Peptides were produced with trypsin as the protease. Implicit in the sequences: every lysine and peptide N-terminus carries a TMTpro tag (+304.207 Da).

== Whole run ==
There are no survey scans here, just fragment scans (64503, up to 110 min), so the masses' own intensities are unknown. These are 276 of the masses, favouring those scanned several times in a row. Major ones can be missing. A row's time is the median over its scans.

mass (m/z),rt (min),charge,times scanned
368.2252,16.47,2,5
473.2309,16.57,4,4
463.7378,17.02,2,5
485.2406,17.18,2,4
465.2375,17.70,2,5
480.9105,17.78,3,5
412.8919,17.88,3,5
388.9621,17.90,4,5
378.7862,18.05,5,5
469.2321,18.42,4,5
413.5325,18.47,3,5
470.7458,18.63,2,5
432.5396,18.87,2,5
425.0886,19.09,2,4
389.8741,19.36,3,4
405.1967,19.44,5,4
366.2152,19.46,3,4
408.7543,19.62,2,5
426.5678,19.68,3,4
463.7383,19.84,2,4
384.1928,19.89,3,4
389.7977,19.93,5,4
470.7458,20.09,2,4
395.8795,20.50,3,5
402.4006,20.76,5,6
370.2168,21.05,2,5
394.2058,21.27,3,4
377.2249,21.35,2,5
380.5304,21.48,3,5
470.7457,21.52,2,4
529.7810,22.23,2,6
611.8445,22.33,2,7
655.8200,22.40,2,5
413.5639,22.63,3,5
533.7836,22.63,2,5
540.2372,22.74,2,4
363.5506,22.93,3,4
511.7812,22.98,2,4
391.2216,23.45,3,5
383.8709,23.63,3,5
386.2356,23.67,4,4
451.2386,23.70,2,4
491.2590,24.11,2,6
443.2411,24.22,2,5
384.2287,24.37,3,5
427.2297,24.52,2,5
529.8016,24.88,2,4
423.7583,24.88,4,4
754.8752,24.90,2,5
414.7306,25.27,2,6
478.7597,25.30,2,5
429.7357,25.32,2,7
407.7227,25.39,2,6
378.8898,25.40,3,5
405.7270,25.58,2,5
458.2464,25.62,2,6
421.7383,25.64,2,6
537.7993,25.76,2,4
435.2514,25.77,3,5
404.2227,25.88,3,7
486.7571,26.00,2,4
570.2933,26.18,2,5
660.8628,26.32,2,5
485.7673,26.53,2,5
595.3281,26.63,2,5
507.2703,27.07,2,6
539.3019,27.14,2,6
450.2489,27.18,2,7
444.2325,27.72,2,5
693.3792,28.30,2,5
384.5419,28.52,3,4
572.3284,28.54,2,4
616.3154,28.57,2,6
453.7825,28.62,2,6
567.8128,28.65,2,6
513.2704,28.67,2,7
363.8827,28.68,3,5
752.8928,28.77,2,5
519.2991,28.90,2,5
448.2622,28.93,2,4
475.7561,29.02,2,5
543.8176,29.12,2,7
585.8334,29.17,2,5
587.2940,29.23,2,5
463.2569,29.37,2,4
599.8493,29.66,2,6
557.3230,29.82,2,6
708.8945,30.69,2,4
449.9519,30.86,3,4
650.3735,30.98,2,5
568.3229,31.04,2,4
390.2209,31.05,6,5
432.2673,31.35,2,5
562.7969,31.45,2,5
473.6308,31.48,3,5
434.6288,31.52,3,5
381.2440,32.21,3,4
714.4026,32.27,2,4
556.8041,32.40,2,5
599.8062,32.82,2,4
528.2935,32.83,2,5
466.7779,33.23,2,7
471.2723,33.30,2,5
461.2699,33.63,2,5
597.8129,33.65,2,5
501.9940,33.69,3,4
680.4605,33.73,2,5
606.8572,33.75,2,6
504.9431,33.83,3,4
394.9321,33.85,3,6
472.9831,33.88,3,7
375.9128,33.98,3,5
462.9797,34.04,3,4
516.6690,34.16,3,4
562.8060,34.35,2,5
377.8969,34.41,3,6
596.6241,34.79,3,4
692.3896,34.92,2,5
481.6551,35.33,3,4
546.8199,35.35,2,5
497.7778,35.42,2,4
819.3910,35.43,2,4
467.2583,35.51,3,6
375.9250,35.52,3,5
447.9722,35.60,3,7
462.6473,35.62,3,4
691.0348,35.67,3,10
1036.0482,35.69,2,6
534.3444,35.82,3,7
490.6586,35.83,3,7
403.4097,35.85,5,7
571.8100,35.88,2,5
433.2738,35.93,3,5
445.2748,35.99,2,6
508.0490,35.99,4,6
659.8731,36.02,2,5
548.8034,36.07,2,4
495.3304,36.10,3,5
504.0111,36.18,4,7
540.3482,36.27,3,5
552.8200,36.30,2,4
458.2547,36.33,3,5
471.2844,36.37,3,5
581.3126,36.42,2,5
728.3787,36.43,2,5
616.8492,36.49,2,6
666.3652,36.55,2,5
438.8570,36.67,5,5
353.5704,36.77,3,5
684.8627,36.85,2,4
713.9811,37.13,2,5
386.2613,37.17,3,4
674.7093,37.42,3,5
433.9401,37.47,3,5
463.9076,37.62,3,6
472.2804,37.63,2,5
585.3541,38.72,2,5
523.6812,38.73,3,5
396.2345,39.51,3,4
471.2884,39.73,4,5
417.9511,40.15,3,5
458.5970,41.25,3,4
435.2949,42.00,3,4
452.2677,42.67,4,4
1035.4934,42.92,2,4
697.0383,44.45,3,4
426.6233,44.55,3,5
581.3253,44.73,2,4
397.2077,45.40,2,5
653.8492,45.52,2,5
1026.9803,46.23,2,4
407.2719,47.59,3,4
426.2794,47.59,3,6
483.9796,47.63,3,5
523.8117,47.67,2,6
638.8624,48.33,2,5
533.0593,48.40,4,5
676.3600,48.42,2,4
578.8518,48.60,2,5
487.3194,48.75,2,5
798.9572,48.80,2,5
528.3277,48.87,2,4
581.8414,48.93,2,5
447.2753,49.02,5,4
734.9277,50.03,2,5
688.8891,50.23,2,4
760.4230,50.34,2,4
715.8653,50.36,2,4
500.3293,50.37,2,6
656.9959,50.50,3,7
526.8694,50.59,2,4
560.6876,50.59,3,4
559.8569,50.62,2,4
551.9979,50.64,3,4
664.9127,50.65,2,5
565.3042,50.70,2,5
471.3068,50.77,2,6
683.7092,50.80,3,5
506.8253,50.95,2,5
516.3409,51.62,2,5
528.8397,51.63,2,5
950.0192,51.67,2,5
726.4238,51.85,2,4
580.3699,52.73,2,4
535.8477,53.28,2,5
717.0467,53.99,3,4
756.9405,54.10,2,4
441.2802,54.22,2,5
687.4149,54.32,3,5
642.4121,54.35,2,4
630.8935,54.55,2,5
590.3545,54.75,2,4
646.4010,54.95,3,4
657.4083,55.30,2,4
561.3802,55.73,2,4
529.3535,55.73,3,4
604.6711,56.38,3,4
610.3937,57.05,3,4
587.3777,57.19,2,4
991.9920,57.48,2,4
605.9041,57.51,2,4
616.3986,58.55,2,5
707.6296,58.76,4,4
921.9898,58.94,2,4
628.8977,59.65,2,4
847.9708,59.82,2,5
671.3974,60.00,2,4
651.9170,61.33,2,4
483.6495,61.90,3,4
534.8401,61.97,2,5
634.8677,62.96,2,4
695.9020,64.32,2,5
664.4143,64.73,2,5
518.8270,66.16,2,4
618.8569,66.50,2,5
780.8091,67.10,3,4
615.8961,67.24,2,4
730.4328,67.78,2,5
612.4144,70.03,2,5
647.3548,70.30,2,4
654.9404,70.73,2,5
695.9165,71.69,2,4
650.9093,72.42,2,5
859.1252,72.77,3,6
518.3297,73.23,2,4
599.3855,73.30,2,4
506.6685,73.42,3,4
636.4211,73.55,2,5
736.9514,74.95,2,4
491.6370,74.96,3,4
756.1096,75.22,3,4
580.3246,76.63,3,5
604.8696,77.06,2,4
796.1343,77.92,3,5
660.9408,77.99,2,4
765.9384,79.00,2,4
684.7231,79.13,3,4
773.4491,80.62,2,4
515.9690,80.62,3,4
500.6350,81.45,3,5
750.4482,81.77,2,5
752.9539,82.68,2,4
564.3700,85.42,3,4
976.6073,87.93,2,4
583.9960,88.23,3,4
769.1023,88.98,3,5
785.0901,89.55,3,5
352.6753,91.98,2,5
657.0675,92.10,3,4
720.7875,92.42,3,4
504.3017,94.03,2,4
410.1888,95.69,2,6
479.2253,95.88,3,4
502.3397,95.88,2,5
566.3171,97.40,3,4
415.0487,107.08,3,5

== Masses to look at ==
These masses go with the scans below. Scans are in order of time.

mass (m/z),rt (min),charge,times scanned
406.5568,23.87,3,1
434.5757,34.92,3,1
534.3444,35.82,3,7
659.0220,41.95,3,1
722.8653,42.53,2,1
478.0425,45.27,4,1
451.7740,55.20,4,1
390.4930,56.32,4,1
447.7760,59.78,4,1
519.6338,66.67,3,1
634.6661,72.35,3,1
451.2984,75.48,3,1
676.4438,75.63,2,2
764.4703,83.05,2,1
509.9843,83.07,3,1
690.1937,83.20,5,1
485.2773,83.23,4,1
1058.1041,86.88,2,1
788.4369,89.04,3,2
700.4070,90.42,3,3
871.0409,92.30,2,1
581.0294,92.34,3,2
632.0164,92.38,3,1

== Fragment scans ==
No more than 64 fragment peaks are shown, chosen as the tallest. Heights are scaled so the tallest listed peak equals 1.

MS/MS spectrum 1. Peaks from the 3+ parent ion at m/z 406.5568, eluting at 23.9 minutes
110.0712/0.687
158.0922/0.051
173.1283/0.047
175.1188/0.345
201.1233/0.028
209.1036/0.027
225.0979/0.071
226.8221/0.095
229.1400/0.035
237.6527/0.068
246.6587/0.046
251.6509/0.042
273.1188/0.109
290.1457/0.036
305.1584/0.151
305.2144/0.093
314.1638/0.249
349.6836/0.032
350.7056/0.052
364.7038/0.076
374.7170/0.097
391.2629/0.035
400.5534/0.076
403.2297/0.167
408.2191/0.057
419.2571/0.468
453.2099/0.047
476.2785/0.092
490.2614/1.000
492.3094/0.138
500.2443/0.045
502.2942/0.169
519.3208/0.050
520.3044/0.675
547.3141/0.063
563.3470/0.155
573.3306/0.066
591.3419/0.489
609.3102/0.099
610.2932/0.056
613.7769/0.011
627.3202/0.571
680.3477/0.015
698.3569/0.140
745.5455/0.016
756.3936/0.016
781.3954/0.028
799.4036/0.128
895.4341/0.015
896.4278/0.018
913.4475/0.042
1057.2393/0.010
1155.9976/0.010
Fragment annotation: 175.1188: y1 | 290.1457: y2 | 403.2297: y3 | 490.2614: y4 | 627.3202: y5 | 314.1638: y5^2 | 698.3569: y6 | 349.6836: y6^2 | 799.4036: y7 | 419.2571: b1 | 520.3044: b2 | 591.3419: b3 | 364.7038: b4^2 | 408.2191: b5^2 | 158.0922: y1-NH3 | 273.1188: y2-NH3 | 609.3102: y5-H2O | 610.2932: y5-NH3 | 305.1584: y5-H2O^2 | 680.3477: y6-H2O | 781.3954: y7-H2O | 502.2942: b2-H2O | 573.3306: b3-H2O | 391.2629: a1 | 492.3094: a2 | 563.3470: a3 | 400.5534: prec-H2O^3 | 173.1283: int(SL-CO) | 201.1233: int(SL) | 209.1036: int(AH) | 225.0979: int(HS) | 453.2099: int(HSLD) | 110.0712: immonium H | 305.2144: cleaved tag
Rank 1: NTAHSLDR (very high, 99%)

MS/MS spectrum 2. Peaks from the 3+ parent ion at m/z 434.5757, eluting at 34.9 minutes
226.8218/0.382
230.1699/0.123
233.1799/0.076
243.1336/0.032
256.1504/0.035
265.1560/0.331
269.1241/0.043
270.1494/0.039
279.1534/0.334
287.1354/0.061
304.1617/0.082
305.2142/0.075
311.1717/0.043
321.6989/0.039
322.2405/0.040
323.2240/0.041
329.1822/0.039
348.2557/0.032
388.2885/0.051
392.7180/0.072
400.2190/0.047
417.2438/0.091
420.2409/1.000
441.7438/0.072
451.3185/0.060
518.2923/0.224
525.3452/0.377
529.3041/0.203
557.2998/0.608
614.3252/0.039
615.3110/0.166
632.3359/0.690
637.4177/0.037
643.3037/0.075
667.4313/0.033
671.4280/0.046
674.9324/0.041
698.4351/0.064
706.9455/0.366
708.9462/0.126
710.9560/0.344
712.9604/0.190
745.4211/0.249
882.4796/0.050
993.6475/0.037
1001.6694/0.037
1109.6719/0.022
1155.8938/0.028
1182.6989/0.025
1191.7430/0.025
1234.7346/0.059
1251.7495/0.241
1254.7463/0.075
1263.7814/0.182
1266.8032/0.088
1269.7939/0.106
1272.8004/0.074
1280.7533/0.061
Fragment annotation: 304.1617: y2 | 417.2438: y3 | 518.2923: y4 | 632.3359: y5 | 745.4211: y6 | 882.4796: y7 | 441.7438: y7^2 | 420.2409: b1 | 557.2998: b2 | 279.1534: b2^2 | 392.7180: b4^2 | 287.1354: y2-NH3 | 400.2190: y3-NH3 | 614.3252: y5-H2O | 615.3110: y5-NH3 | 270.1494: b2-H2O^2 | 529.3041: a2 | 243.1336: int(IE) | 311.1717: int(LNT-H2O) | 329.1822: int(LNT) | 305.2142: cleaved tag
Rank 1: DHLNTIER (very high, 99%)

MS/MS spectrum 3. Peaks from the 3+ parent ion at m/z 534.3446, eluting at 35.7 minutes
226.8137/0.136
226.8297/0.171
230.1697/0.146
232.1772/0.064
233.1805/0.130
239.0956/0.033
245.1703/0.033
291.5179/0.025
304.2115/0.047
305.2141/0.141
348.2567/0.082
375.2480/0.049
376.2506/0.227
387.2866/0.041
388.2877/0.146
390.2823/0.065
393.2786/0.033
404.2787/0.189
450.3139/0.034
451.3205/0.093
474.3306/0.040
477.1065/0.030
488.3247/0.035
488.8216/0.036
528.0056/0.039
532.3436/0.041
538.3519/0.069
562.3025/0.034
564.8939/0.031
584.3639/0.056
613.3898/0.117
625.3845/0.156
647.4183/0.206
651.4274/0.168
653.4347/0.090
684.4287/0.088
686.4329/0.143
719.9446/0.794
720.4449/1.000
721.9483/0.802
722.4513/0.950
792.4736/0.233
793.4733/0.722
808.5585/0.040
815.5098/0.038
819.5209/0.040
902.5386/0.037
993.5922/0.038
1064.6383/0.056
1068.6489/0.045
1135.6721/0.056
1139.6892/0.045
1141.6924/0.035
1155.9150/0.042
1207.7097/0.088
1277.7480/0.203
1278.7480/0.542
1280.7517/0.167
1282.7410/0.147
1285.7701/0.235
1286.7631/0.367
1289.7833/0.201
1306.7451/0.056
Fragment annotation: 451.3205: y1 | 538.3519: y2 | 625.3845: y3 | 793.4733: y5 | 613.3898: y6^2 | 376.2506: b1 | 808.5585: b2 | 488.8216: b4^2 | 532.3436: b5^2 | 348.2567: a1 | 305.2141: cleaved tag
Rank 1: AKPASSK (high, 95%)

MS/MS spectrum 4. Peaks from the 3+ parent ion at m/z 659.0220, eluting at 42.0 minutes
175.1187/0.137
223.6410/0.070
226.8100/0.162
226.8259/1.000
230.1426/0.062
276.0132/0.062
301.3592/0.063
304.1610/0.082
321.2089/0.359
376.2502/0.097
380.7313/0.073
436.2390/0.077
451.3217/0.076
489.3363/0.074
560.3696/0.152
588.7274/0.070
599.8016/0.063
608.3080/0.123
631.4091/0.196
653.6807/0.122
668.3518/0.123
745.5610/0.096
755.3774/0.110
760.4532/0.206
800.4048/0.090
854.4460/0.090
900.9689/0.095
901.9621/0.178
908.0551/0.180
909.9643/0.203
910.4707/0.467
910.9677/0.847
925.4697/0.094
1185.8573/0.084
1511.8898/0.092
Fragment annotation: 175.1187: y1 | 230.1426: y3^2 | 436.2390: y7^2 | 608.3080: y10^2 | 800.4048: y14^2 | 376.2502: b1 | 489.3363: b2 | 560.3696: b3 | 631.4091: b4 | 760.4532: b5 | 900.9689: b14^2 | 668.3518: y5-NH3 | 755.3774: y6-NH3 | 854.4460: y7-NH3 | 599.8016: y10-NH3^2
Rank 1: ALAAEQSEVSPEQRR (very high, 99%)

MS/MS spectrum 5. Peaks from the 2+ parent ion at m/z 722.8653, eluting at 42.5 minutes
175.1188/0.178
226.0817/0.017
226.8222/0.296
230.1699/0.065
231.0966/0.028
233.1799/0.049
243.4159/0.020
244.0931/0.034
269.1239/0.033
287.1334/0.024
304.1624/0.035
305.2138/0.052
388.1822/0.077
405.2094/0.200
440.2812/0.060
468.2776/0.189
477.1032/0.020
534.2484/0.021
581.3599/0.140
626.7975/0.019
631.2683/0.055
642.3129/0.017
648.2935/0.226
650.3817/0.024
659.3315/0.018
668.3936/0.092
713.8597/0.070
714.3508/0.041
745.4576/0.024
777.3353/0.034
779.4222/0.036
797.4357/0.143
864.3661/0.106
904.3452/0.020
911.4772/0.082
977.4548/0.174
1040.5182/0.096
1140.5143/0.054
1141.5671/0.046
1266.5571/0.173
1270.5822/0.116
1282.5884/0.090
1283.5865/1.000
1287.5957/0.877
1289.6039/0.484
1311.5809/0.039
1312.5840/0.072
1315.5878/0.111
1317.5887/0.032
Fragment annotation: 175.1188: y1 | 304.1624: y2 | 405.2094: y3 | 534.2484: y4 | 648.2935: y5 | 777.3353: y6 | 864.3661: y7 | 977.4548: y8 | 468.2776: b1 | 581.3599: b2 | 668.3936: b3 | 797.4357: b4 | 911.4772: b5 | 1040.5182: b6 | 1141.5671: b7 | 287.1334: y2-NH3 | 388.1822: y3-NH3 | 631.2683: y5-NH3 | 650.3817: b3-H2O | 779.4222: b4-H2O | 440.2812: a1 | 713.8597: prec-H2O^2 | 714.3508: prec-NH3^2 | 305.2138: cleaved tag
Rank 1: YLSENETER (very high, 99%)

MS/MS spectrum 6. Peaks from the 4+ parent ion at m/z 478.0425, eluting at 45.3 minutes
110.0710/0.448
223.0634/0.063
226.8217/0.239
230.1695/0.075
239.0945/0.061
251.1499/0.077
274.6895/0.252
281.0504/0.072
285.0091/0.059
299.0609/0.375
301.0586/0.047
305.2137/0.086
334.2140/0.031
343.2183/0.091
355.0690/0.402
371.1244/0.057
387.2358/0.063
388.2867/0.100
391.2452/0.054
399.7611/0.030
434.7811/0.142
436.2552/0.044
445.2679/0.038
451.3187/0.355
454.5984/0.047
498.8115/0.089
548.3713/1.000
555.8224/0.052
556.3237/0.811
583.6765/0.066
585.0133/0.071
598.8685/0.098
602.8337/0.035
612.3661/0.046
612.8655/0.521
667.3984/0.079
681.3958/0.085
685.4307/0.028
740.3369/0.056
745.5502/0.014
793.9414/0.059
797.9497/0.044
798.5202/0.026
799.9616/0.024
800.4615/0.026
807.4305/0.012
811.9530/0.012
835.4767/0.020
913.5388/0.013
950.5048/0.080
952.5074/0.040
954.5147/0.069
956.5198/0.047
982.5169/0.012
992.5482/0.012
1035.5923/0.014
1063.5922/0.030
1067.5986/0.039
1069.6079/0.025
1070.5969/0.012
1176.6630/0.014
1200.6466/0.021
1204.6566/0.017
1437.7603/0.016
Fragment annotation: 451.3187: y1 | 548.3713: y2 | 274.6895: y2^2 | 685.4307: y3 | 343.2183: y3^2 | 798.5202: y4 | 399.7611: y4^2 | 913.5388: y5 | 436.2552: b1 | 434.7811: b2^2 | 498.8115: b3^2 | 556.3237: b4^2 | 612.8655: b5^2 | 681.3958: b6^2 | 454.5984: b6^3 | 391.2452: y4-NH3^2 | 251.1499: int(LH) | 110.0710: immonium H | 305.2137: cleaved tag
Rank 1: MKQN[+0.9840]LHPK (low, 50%); alternatively MKQN[+0.9840]IHPK (low, 50%)
These differ only by I and L, which have the same mass.

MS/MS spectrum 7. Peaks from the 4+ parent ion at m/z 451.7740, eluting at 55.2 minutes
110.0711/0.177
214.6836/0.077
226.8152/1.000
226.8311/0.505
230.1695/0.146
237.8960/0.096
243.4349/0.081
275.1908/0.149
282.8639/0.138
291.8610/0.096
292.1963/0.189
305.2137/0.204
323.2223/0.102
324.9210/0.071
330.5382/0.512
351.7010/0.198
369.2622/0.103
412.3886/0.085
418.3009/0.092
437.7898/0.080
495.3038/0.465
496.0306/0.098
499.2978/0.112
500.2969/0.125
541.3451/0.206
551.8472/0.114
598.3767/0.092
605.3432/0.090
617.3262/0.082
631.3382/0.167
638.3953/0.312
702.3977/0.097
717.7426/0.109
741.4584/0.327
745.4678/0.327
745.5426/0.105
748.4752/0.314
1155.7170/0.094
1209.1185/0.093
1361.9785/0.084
Fragment annotation: 605.3432: y5 | 702.3977: y6 | 351.7010: y6^2 | 369.2622: b1^2 | 437.7898: b2^2 | 292.1963: b2^3 | 495.3038: b3^2 | 330.5382: b3^3 | 551.8472: b4^2 | 541.3451: y5-CH4SO | 638.3953: y6-CH4SO | 110.0711: immonium H | 305.2137: cleaved tag
Rank 1: KHDLPGLM[+15.9949]LR (high, 95%)

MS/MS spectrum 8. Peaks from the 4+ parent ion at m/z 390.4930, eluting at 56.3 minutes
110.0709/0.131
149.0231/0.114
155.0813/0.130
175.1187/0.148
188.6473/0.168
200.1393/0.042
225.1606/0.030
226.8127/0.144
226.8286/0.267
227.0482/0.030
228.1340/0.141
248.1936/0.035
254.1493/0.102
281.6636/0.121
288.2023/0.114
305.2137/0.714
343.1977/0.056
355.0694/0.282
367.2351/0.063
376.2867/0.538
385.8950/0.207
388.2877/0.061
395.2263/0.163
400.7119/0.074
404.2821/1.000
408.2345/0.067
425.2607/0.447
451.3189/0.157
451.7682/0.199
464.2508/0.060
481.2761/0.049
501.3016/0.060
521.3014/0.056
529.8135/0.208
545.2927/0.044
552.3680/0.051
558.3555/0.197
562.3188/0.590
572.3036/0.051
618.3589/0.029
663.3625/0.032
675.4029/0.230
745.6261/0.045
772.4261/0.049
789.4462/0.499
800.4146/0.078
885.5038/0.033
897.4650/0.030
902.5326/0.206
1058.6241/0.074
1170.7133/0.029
Fragment annotation: 175.1187: y1 | 288.2023: y2 | 425.2607: y3 | 562.3188: y4 | 281.6636: y4^2 | 675.4029: y5 | 789.4462: y6 | 395.2263: y6^2 | 902.5326: y7 | 451.7682: y7^2 | 501.3016: y8^2 | 1058.6241: y9 | 529.8135: y9^2 | 385.8950: y10^3 | 404.2821: b1 | 558.3555: b3 | 408.2345: y3-NH3 | 545.2927: y4-NH3 | 772.4261: y6-NH3 | 885.5038: y7-NH3 | 521.3014: y9-NH3^2 | 376.2867: a1 | 155.0813: int(PG) | 200.1393: int(IN-CO) | 228.1340: int(IN) | 254.1493: int(PGV) | 367.2351: int(PGVI) | 481.2761: int(PGVIN) | 110.0709: immonium H | 305.2137: cleaved tag
Rank 1: VPGVINIHHLR (very high, 99%)

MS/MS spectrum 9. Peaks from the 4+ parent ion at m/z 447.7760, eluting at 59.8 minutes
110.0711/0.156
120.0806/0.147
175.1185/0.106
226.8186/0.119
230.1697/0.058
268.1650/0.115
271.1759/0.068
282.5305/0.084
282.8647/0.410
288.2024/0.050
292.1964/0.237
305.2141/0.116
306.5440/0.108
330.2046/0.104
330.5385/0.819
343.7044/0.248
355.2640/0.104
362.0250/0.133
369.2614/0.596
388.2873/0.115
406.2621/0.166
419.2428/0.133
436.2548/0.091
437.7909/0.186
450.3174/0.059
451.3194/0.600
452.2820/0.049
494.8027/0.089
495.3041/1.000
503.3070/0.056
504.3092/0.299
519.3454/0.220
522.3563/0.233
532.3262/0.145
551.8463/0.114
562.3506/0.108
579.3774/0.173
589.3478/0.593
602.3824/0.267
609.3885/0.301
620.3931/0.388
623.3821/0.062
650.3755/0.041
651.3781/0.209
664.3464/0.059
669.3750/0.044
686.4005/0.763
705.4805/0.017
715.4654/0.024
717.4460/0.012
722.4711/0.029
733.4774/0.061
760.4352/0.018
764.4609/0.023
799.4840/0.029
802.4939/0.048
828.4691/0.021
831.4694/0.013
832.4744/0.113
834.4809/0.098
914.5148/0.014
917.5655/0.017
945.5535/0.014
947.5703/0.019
Relative to scan 7, the neutral mass is about 15.99 Da lighter. Recurring here: that scan's b1^2, b2^2, b2^3, b3^2, b3^3 and b4^2. Shifted by that mass, divided by the ion's charge: that scan's y5 to 589.3478, y6 to 686.4005, y6^2 to 343.7044.
Fragment annotation: 175.1185: y1 | 288.2024: y2 | 419.2428: y3 | 532.3262: y4 | 589.3478: y5 | 686.4005: y6 | 343.7044: y6^2 | 799.4840: y7 | 914.5148: y8 | 369.2614: b1^2 | 437.7909: b2^2 | 292.1964: b2^3 | 495.3041: b3^2 | 330.5385: b3^3 | 551.8463: b4^2 | 271.1759: y2-NH3 | 669.3750: y6-NH3 | 268.1650: int(LPG) | 110.0711: immonium H | 305.2141: cleaved tag
Rank 1: KHDLPGLMLR (very high, 99%)

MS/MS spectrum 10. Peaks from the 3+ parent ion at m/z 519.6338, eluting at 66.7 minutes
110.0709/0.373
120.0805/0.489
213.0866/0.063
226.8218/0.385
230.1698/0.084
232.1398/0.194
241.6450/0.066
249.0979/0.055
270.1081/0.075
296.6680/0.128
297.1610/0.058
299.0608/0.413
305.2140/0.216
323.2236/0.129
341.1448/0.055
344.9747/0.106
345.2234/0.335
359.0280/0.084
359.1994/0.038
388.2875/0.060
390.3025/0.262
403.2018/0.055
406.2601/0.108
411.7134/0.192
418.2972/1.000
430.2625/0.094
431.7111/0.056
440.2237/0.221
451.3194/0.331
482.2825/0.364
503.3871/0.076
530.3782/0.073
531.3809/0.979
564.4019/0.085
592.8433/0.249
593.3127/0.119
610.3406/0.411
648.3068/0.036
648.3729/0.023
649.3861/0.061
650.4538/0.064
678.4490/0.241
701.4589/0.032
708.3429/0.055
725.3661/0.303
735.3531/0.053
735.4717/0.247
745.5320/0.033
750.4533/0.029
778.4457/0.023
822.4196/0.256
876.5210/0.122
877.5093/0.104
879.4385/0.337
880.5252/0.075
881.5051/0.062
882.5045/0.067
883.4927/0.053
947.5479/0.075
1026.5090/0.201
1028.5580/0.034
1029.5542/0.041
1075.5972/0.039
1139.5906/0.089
Fragment annotation: 232.1398: y2 | 345.2234: y3 | 482.2825: y4 | 241.6450: y4^2 | 610.3406: y5 | 725.3661: y6 | 822.4196: y7 | 411.7134: y7^2 | 879.4385: y8 | 440.2237: y8^2 | 1026.5090: y9 | 1139.5906: y10 | 418.2972: b1 | 531.3809: b2 | 678.4490: b3 | 735.4717: b4 | 947.5479: b6 | 593.3127: y5-NH3 | 297.1610: y5-NH3^2 | 708.3429: y6-NH3 | 403.2018: y7-NH3^2 | 431.7111: y8-NH3^2 | 390.3025: a1 | 503.3871: a2 | 650.4538: a3 | 213.0866: int(PD) | 270.1081: int(GPD) | 341.1448: int(PDQ) | 648.3068: int(PDQHLG) | 110.0709: immonium H | 120.0805: immonium F | 305.2140: cleaved tag
Rank 1: ILFGPDQHLGR (very high, 99%)

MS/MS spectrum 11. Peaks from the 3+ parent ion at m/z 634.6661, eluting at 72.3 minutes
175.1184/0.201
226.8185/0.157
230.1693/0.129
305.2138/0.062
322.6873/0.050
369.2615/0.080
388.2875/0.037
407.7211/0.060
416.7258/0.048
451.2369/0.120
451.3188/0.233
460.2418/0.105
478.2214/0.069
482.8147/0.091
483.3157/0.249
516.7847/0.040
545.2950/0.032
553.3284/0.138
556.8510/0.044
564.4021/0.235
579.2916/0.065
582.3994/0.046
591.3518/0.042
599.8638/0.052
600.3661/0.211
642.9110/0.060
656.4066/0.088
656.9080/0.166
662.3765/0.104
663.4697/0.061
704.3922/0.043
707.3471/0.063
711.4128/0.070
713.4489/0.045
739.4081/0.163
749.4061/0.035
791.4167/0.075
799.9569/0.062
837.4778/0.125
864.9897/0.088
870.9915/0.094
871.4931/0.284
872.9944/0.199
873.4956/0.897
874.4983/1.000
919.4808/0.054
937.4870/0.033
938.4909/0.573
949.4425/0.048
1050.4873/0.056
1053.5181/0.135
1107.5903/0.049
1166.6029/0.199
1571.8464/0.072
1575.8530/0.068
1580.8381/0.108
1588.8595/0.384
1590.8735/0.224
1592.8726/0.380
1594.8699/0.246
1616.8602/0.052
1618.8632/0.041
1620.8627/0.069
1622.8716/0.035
Fragment annotation: 175.1184: y1 | 579.2916: y5 | 707.3471: y6 | 949.4425: y8 | 1050.4873: y9 | 553.3284: b2 | 739.4081: b3 | 711.4128: a3 | 305.2138: cleaved tag
Rank 1: TFWITNQQTMTAR (high, 90%)

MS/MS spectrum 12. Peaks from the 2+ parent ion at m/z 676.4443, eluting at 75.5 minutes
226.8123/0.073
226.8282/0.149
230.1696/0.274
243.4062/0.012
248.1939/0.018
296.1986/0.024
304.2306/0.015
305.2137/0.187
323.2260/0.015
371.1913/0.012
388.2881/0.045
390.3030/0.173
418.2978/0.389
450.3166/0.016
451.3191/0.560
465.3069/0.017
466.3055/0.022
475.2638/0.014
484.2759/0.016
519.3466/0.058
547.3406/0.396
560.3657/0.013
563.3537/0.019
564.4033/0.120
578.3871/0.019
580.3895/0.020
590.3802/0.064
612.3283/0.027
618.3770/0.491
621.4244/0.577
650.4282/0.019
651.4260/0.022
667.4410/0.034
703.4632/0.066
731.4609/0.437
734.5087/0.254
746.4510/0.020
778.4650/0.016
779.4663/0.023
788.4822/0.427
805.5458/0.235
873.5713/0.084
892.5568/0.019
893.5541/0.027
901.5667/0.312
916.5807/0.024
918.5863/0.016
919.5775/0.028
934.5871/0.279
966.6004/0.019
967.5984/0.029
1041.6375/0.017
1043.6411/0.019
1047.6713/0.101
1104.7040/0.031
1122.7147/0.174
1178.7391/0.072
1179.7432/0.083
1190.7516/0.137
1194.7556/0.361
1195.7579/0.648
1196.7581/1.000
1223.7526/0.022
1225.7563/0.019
Fragment annotation: 451.3191: y1 | 564.4033: y2 | 621.4244: y3 | 734.5087: y4 | 805.5458: y5 | 934.5871: y6 | 418.2978: b1 | 547.3406: b2 | 618.3770: b3 | 731.4609: b4 | 788.4822: b5 | 901.5667: b6 | 916.5807: y6-H2O | 390.3030: a1 | 519.3466: a2 | 590.3802: a3 | 703.4632: a4 | 873.5713: a6 | 667.4410: prec-H2O^2 | 371.1913: int(EALG) | 305.2137: cleaved tag
Rank 1: LEALGIK (very high, 99%)

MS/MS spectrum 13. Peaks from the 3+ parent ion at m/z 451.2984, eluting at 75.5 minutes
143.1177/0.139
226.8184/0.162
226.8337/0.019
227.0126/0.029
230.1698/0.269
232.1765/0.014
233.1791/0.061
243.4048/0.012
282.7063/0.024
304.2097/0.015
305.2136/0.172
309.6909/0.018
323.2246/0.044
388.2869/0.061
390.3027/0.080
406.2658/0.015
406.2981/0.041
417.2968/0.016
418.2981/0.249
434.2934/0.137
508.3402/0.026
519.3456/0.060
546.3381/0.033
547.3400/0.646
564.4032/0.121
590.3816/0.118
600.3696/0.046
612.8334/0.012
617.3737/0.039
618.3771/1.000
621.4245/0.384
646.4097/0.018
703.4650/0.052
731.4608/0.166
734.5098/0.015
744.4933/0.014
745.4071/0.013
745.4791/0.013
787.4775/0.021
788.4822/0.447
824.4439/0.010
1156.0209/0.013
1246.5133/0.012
The same neutral mass as scan 12, in a different charge state and at about the same time. Shared peaks include scan 12's b1, b2, b3, b4, b5, y2, y3 and y4.
Fragment annotation: 564.4032: y2 | 282.7063: y2^2 | 621.4245: y3 | 734.5098: y4 | 418.2981: b1 | 547.3400: b2 | 618.3771: b3 | 731.4608: b4 | 788.4822: b5 | 434.2934: y1-NH3 | 600.3696: b3-H2O | 390.3027: a1 | 519.3456: a2 | 590.3816: a3 | 703.4650: a4 | 305.2136: cleaved tag
Rank 1: LEALGIK (high, 95%)

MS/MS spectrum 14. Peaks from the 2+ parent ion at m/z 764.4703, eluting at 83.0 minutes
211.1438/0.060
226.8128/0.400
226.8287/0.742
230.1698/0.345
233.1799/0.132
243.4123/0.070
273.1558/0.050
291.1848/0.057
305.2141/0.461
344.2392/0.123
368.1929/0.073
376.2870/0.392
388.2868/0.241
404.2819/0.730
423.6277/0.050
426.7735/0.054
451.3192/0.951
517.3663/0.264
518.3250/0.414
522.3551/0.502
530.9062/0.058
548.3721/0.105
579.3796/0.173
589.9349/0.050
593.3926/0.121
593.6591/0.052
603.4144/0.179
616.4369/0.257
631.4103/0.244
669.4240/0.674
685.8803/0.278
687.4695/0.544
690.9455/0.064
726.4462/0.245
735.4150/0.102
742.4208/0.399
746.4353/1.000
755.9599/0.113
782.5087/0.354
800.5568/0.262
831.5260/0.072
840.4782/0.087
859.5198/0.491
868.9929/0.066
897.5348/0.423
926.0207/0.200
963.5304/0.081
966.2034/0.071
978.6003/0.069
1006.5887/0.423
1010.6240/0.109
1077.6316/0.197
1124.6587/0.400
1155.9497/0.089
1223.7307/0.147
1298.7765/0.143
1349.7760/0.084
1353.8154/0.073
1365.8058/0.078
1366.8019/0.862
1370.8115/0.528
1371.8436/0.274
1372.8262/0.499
Fragment annotation: 451.3192: y1 | 522.3551: y2 | 669.4240: y3 | 782.5087: y4 | 897.5348: y5 | 1010.6240: y6 | 1124.6587: y7 | 404.2819: b1 | 518.3250: b2 | 631.4103: b3 | 746.4353: b4 | 859.5198: b5 | 1006.5887: b6 | 1077.6316: b7 | 376.2870: a1 | 603.4144: a3 | 831.5260: a5 | 755.9599: prec-NH3^2 | 305.2141: cleaved tag
Rank 1: VNIDIFAK (high, 90%); alternatively VNIDLFAK (very low, 5%)
These differ only by I and L, which have the same mass.

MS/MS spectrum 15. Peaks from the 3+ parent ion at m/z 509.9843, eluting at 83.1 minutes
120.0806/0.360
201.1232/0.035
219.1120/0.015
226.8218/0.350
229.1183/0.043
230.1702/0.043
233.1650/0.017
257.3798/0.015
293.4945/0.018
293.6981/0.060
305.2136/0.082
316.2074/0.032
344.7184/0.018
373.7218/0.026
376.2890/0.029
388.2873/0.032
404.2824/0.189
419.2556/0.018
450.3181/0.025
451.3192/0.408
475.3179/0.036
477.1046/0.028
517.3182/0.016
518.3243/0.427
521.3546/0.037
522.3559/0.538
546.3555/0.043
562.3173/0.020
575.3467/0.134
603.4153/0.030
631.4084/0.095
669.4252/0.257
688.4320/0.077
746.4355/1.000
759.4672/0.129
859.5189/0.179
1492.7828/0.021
Same neutral mass as scan 14, at another charge and at about the same time. The peaks in common include that scan's b1, b2, b3, b4, b5, y1, y2 and y3.
Fragment annotation: 451.3192: y1 | 522.3559: y2 | 669.4252: y3 | 404.2824: b1 | 518.3243: b2 | 631.4084: b3 | 746.4355: b4 | 859.5189: b5 | 376.2890: a1 | 603.4153: a3 | 201.1232: int(ID-CO) | 219.1120: int(FA) | 229.1183: int(ID) | 120.0806: immonium F | 305.2136: cleaved tag
Rank 1: VNIDIFAK (high, 90%); alternatively VNIDLFAK (very low, 5%)
These differ only by I and L, which have the same mass.

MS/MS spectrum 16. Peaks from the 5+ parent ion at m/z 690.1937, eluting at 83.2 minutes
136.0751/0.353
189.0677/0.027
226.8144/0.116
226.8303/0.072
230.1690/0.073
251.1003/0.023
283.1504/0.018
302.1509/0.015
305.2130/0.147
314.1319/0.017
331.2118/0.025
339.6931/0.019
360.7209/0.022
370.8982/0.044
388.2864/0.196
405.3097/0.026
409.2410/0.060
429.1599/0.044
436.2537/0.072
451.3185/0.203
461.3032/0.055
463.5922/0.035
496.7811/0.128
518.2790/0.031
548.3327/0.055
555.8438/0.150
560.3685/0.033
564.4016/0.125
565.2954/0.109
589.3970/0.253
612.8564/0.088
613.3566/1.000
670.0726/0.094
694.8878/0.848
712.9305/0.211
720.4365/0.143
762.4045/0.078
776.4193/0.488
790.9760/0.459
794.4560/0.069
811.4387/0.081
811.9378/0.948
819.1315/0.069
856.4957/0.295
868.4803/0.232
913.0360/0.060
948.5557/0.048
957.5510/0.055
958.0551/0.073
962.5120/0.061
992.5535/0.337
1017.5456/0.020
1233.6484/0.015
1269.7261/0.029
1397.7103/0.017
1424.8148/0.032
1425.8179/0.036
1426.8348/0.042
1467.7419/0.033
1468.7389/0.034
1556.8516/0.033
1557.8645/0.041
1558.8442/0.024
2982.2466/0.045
Fragment annotation: 451.3185: y1 | 564.4016: y2 | 794.4560: y4 | 992.5535: y6 | 496.7811: y6^2 | 712.9305: y7^2 | 790.9760: y9^2 | 856.4957: y10^2 | 913.0360: y11^2 | 948.5557: y12^2 | 436.2537: b1 | 565.2954: b2 | 555.8438: b4^2 | 613.3566: b5^2 | 694.8878: b6^2 | 776.4193: b7^2 | 811.9378: b8^2 | 868.4803: b9^2 | 962.5120: b11^2 | 819.1315: b13^3 | 331.2118: y3-H2O^2 | 189.0677: int(MG) | 302.1509: int(IMG) | 314.1319: int(PTD) | 429.1599: int(PTDD) | 548.3327: int(KD) | 589.3970: int(GVK) | 720.4365: int(MGVK) | 136.0751: immonium Y | 305.2130: cleaved tag
Rank 1: MELKDYYAIMGVKPTDDLK (very high, 99%)

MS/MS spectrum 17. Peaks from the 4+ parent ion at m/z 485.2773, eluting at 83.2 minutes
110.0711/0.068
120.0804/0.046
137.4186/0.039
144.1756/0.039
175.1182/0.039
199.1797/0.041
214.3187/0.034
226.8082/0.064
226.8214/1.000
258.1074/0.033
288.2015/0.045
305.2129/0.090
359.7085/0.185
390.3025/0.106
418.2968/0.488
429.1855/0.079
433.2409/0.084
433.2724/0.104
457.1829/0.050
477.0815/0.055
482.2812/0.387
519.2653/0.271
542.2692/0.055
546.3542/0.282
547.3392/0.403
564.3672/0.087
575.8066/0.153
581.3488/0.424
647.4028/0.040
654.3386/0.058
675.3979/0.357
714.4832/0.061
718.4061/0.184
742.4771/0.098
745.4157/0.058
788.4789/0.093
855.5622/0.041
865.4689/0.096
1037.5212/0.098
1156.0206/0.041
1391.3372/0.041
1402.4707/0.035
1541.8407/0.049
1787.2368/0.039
Fragment annotation: 175.1182: y1 | 288.2015: y2 | 482.2812: y4 | 581.3488: y5 | 718.4061: y6 | 359.7085: y6^2 | 865.4689: y7 | 433.2409: y7^2 | 1037.5212: y9 | 519.2653: y9^2 | 575.8066: y10^2 | 418.2968: b1 | 547.3392: b2 | 675.3979: b3 | 788.4789: b4 | 390.3025: a1 | 647.4028: a3 | 258.1074: int(EQ) | 457.1829: int(GDFH) | 110.0711: immonium H | 120.0804: immonium F | 305.2129: cleaved tag
Rank 1: LEQLIGDFHVGHIR (very high, 99%)

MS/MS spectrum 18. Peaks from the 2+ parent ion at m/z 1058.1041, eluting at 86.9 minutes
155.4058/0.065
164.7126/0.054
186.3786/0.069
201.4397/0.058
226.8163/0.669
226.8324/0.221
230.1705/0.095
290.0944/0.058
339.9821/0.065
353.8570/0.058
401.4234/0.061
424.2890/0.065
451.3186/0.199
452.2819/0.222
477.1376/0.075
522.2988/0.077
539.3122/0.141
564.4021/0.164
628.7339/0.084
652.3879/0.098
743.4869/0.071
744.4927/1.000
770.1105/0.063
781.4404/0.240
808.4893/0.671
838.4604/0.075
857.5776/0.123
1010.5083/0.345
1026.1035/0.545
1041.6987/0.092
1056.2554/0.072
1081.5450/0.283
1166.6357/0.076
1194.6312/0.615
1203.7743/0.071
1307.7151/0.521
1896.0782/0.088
Fragment annotation: 451.3186: y1 | 564.4021: y2 | 808.4893: y4 | 452.2819: b1 | 539.3122: b2 | 781.4404: b4 | 838.4604: b5 | 1010.5083: b7 | 1081.5450: b8 | 1194.6312: b9 | 1307.7151: b10 | 744.4927: y4-CH4SO | 857.5776: y5-CH4SO | 1041.6987: y7-CH4SO | 424.2890: a1 | 1166.6357: a9 | 1026.1035: prec-CH4SO^2
Rank 1: FSLEGGDALIPM[+15.9949]LK (very high, 99%)

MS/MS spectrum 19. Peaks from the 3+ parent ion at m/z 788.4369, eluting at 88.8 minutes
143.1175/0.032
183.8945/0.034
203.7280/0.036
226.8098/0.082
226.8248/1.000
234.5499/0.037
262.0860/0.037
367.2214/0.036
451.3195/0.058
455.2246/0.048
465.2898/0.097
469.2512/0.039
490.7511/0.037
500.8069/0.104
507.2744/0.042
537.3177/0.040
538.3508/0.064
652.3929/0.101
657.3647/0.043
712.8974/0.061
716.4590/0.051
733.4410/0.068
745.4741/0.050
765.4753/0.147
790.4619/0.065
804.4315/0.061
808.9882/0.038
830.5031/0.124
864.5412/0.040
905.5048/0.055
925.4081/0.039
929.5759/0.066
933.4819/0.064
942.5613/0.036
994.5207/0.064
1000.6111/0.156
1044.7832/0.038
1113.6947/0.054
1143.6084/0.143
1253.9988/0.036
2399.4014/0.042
Fragment annotation: 657.3647: y6 | 804.4315: y7 | 933.4819: y8 | 1143.6084: y10 | 507.2744: b2 | 733.4410: b4 | 790.4619: b5 | 994.5207: b7
Rank 1: SN[+0.9840]LIGM[+15.9949]GILPLEFPQGVTR (high, 90%)

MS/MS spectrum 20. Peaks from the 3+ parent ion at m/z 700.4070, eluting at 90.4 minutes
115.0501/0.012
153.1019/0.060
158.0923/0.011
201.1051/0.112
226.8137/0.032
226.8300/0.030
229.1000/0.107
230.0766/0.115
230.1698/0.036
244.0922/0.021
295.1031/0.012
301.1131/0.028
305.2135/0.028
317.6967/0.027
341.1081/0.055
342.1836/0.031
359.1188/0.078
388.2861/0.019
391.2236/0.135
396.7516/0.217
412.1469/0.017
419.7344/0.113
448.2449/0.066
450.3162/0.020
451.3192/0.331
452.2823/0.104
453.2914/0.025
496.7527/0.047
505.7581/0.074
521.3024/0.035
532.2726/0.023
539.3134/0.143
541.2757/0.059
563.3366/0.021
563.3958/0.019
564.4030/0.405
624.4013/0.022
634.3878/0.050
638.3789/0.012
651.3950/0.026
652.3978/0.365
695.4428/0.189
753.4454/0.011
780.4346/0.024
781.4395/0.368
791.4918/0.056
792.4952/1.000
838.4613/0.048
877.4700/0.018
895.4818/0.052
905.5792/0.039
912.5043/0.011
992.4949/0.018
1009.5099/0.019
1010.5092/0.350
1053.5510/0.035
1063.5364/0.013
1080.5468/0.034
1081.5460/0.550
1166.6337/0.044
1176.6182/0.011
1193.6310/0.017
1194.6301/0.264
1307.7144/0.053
Compared with scan 18, this peptide measures about 15.99 Da lighter. Shared peaks include that scan's b4, b5, b7, b8, b9, b10, y1 and y2. Moved by the same mass: that scan's y4 to 792.4952.
Fragment annotation: 451.3192: y1 | 564.4030: y2 | 695.4428: y3 | 792.4952: y4 | 396.7516: y4^2 | 905.5792: y5 | 453.2914: y5^2 | 452.2823: b1 | 539.3134: b2 | 652.3978: b3 | 781.4395: b4 | 838.4613: b5 | 895.4818: b6 | 1010.5092: b7 | 1081.5460: b8 | 1194.6301: b9 | 1307.7144: b10 | 521.3024: b2-H2O | 634.3878: b3-H2O | 877.4700: b6-H2O | 992.4949: b7-H2O | 1063.5364: b8-H2O | 1176.6182: b9-H2O | 624.4013: a3 | 753.4454: a4 | 1053.5510: a8 | 1166.6337: a9 | 115.0501: int(GG) | 201.1051: int(PM-CO) | 229.1000: int(PM) | 230.0766: int(GGD) | 244.0922: int(EGG) | 301.1131: int(GGDA) | 342.1836: int(IPM) | 359.1188: int(EGGD) | 305.2135: cleaved tag
Rank 1: FSLEGGDALIPMLK (very high, 99%)

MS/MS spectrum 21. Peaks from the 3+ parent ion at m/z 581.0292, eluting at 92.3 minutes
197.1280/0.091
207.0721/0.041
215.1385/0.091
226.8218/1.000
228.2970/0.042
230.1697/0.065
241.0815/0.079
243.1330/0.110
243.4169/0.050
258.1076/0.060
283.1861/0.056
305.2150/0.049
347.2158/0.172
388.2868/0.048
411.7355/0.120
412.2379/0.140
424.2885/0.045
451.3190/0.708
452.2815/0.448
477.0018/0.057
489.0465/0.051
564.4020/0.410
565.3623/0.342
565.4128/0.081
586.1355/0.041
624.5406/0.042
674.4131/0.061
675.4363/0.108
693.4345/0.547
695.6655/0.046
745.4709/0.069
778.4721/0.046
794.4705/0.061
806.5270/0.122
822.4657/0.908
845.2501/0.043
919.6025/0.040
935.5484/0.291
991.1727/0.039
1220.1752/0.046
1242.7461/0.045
Fragment annotation: 451.3190: y1 | 564.4020: y2 | 806.5270: y4 | 452.2815: b1 | 565.3623: b2 | 822.4657: b4 | 935.5484: b5 | 675.4363: y3-H2O | 424.2885: a1 | 794.4705: a4 | 215.1385: int(EL-CO) | 243.1330: int(EL) | 258.1076: int(QE) | 305.2150: cleaved tag
Rank 1: FIQELIELK (very high, 99%)

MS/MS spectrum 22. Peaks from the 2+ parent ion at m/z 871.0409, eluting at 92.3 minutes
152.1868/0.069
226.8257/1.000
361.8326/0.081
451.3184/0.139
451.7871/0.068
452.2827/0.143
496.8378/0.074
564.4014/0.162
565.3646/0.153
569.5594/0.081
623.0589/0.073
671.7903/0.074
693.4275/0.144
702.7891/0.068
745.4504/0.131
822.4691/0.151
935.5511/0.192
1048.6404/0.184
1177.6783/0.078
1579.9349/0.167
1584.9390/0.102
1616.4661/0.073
The same neutral mass as scan 21, at another charge and at about the same time. Recurring here: that scan's b1, b2, b4, b5, y1 and y2.
Fragment annotation: 451.3184: y1 | 564.4014: y2 | 452.2827: b1 | 565.3646: b2 | 693.4275: b3 | 822.4691: b4 | 935.5511: b5 | 1048.6404: b6 | 1177.6783: b7
Rank 1: FIQELIELK (very high, 99%)

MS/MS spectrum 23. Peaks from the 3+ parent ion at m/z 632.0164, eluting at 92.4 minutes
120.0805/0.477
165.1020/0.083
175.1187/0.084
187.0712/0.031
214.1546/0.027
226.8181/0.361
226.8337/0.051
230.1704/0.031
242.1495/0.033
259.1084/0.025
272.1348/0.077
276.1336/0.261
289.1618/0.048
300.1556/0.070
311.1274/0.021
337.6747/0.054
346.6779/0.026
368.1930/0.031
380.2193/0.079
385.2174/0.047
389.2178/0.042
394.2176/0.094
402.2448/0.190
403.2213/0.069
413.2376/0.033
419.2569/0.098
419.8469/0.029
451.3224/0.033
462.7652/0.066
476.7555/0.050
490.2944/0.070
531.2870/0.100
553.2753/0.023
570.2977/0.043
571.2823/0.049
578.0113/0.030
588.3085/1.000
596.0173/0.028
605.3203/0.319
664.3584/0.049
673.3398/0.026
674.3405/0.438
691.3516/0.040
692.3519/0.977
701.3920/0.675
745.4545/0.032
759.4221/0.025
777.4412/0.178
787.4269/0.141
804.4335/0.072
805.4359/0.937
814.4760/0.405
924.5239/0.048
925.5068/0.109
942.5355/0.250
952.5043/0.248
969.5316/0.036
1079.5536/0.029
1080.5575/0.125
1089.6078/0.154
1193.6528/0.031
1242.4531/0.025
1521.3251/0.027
Fragment annotation: 175.1187: y1 | 289.1618: y2 | 402.2448: y3 | 531.2870: y4 | 588.3085: y5 | 701.3920: y6 | 814.4760: y7 | 942.5355: y8 | 1089.6078: y9 | 419.2569: b1 | 490.2944: b2 | 605.3203: b3 | 692.3519: b4 | 805.4359: b5 | 952.5043: b6 | 1080.5575: b7 | 1193.6528: b8 | 272.1348: y2-NH3 | 385.2174: y3-NH3 | 570.2977: y5-H2O | 571.2823: y5-NH3 | 924.5239: y8-H2O | 925.5068: y8-NH3 | 462.7652: y8-H2O^2 | 674.3405: b4-H2O | 787.4269: b5-H2O | 664.3584: a4 | 777.4412: a5 | 187.0712: int(AD) | 214.1546: int(QL-CO) | 242.1495: int(QL) | 276.1336: int(FQ) | 300.1556: int(LGE) | 389.2178: int(IFQ) | 413.2376: int(LLGE) | 120.0805: immonium F
Rank 1: NADSIFQLLGELNR (very high, 99%)

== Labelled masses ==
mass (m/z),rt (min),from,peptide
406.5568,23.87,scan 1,NTAHSLDR
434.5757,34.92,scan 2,DHLNTIER
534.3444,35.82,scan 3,AKPASSK
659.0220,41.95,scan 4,ALAAEQSEVSPEQRR
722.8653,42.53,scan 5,YLSENETER
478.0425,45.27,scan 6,MKQN[+0.9840]LHPK (I or L uncertain)
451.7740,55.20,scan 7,KHDLPGLM[+15.9949]LR
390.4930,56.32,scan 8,VPGVINIHHLR
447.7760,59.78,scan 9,KHDLPGLMLR
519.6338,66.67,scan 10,ILFGPDQHLGR
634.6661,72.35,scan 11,TFWITNQQTMTAR
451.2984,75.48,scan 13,LEALGIK
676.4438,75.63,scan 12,LEALGIK
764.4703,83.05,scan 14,VNIDIFAK
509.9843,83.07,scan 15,VNIDIFAK
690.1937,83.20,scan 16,MELKDYYAIMGVKPTDDLK
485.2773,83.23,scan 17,LEQLIGDFHVGHIR
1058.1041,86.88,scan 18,FSLEGGDALIPM[+15.9949]LK
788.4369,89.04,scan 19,SN[+0.9840]LIGM[+15.9949]GILPLEFPQGVTR
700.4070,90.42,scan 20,FSLEGGDALIPMLK
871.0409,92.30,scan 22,FIQELIELK
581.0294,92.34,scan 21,FIQELIELK
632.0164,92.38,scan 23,NADSIFQLLGELNR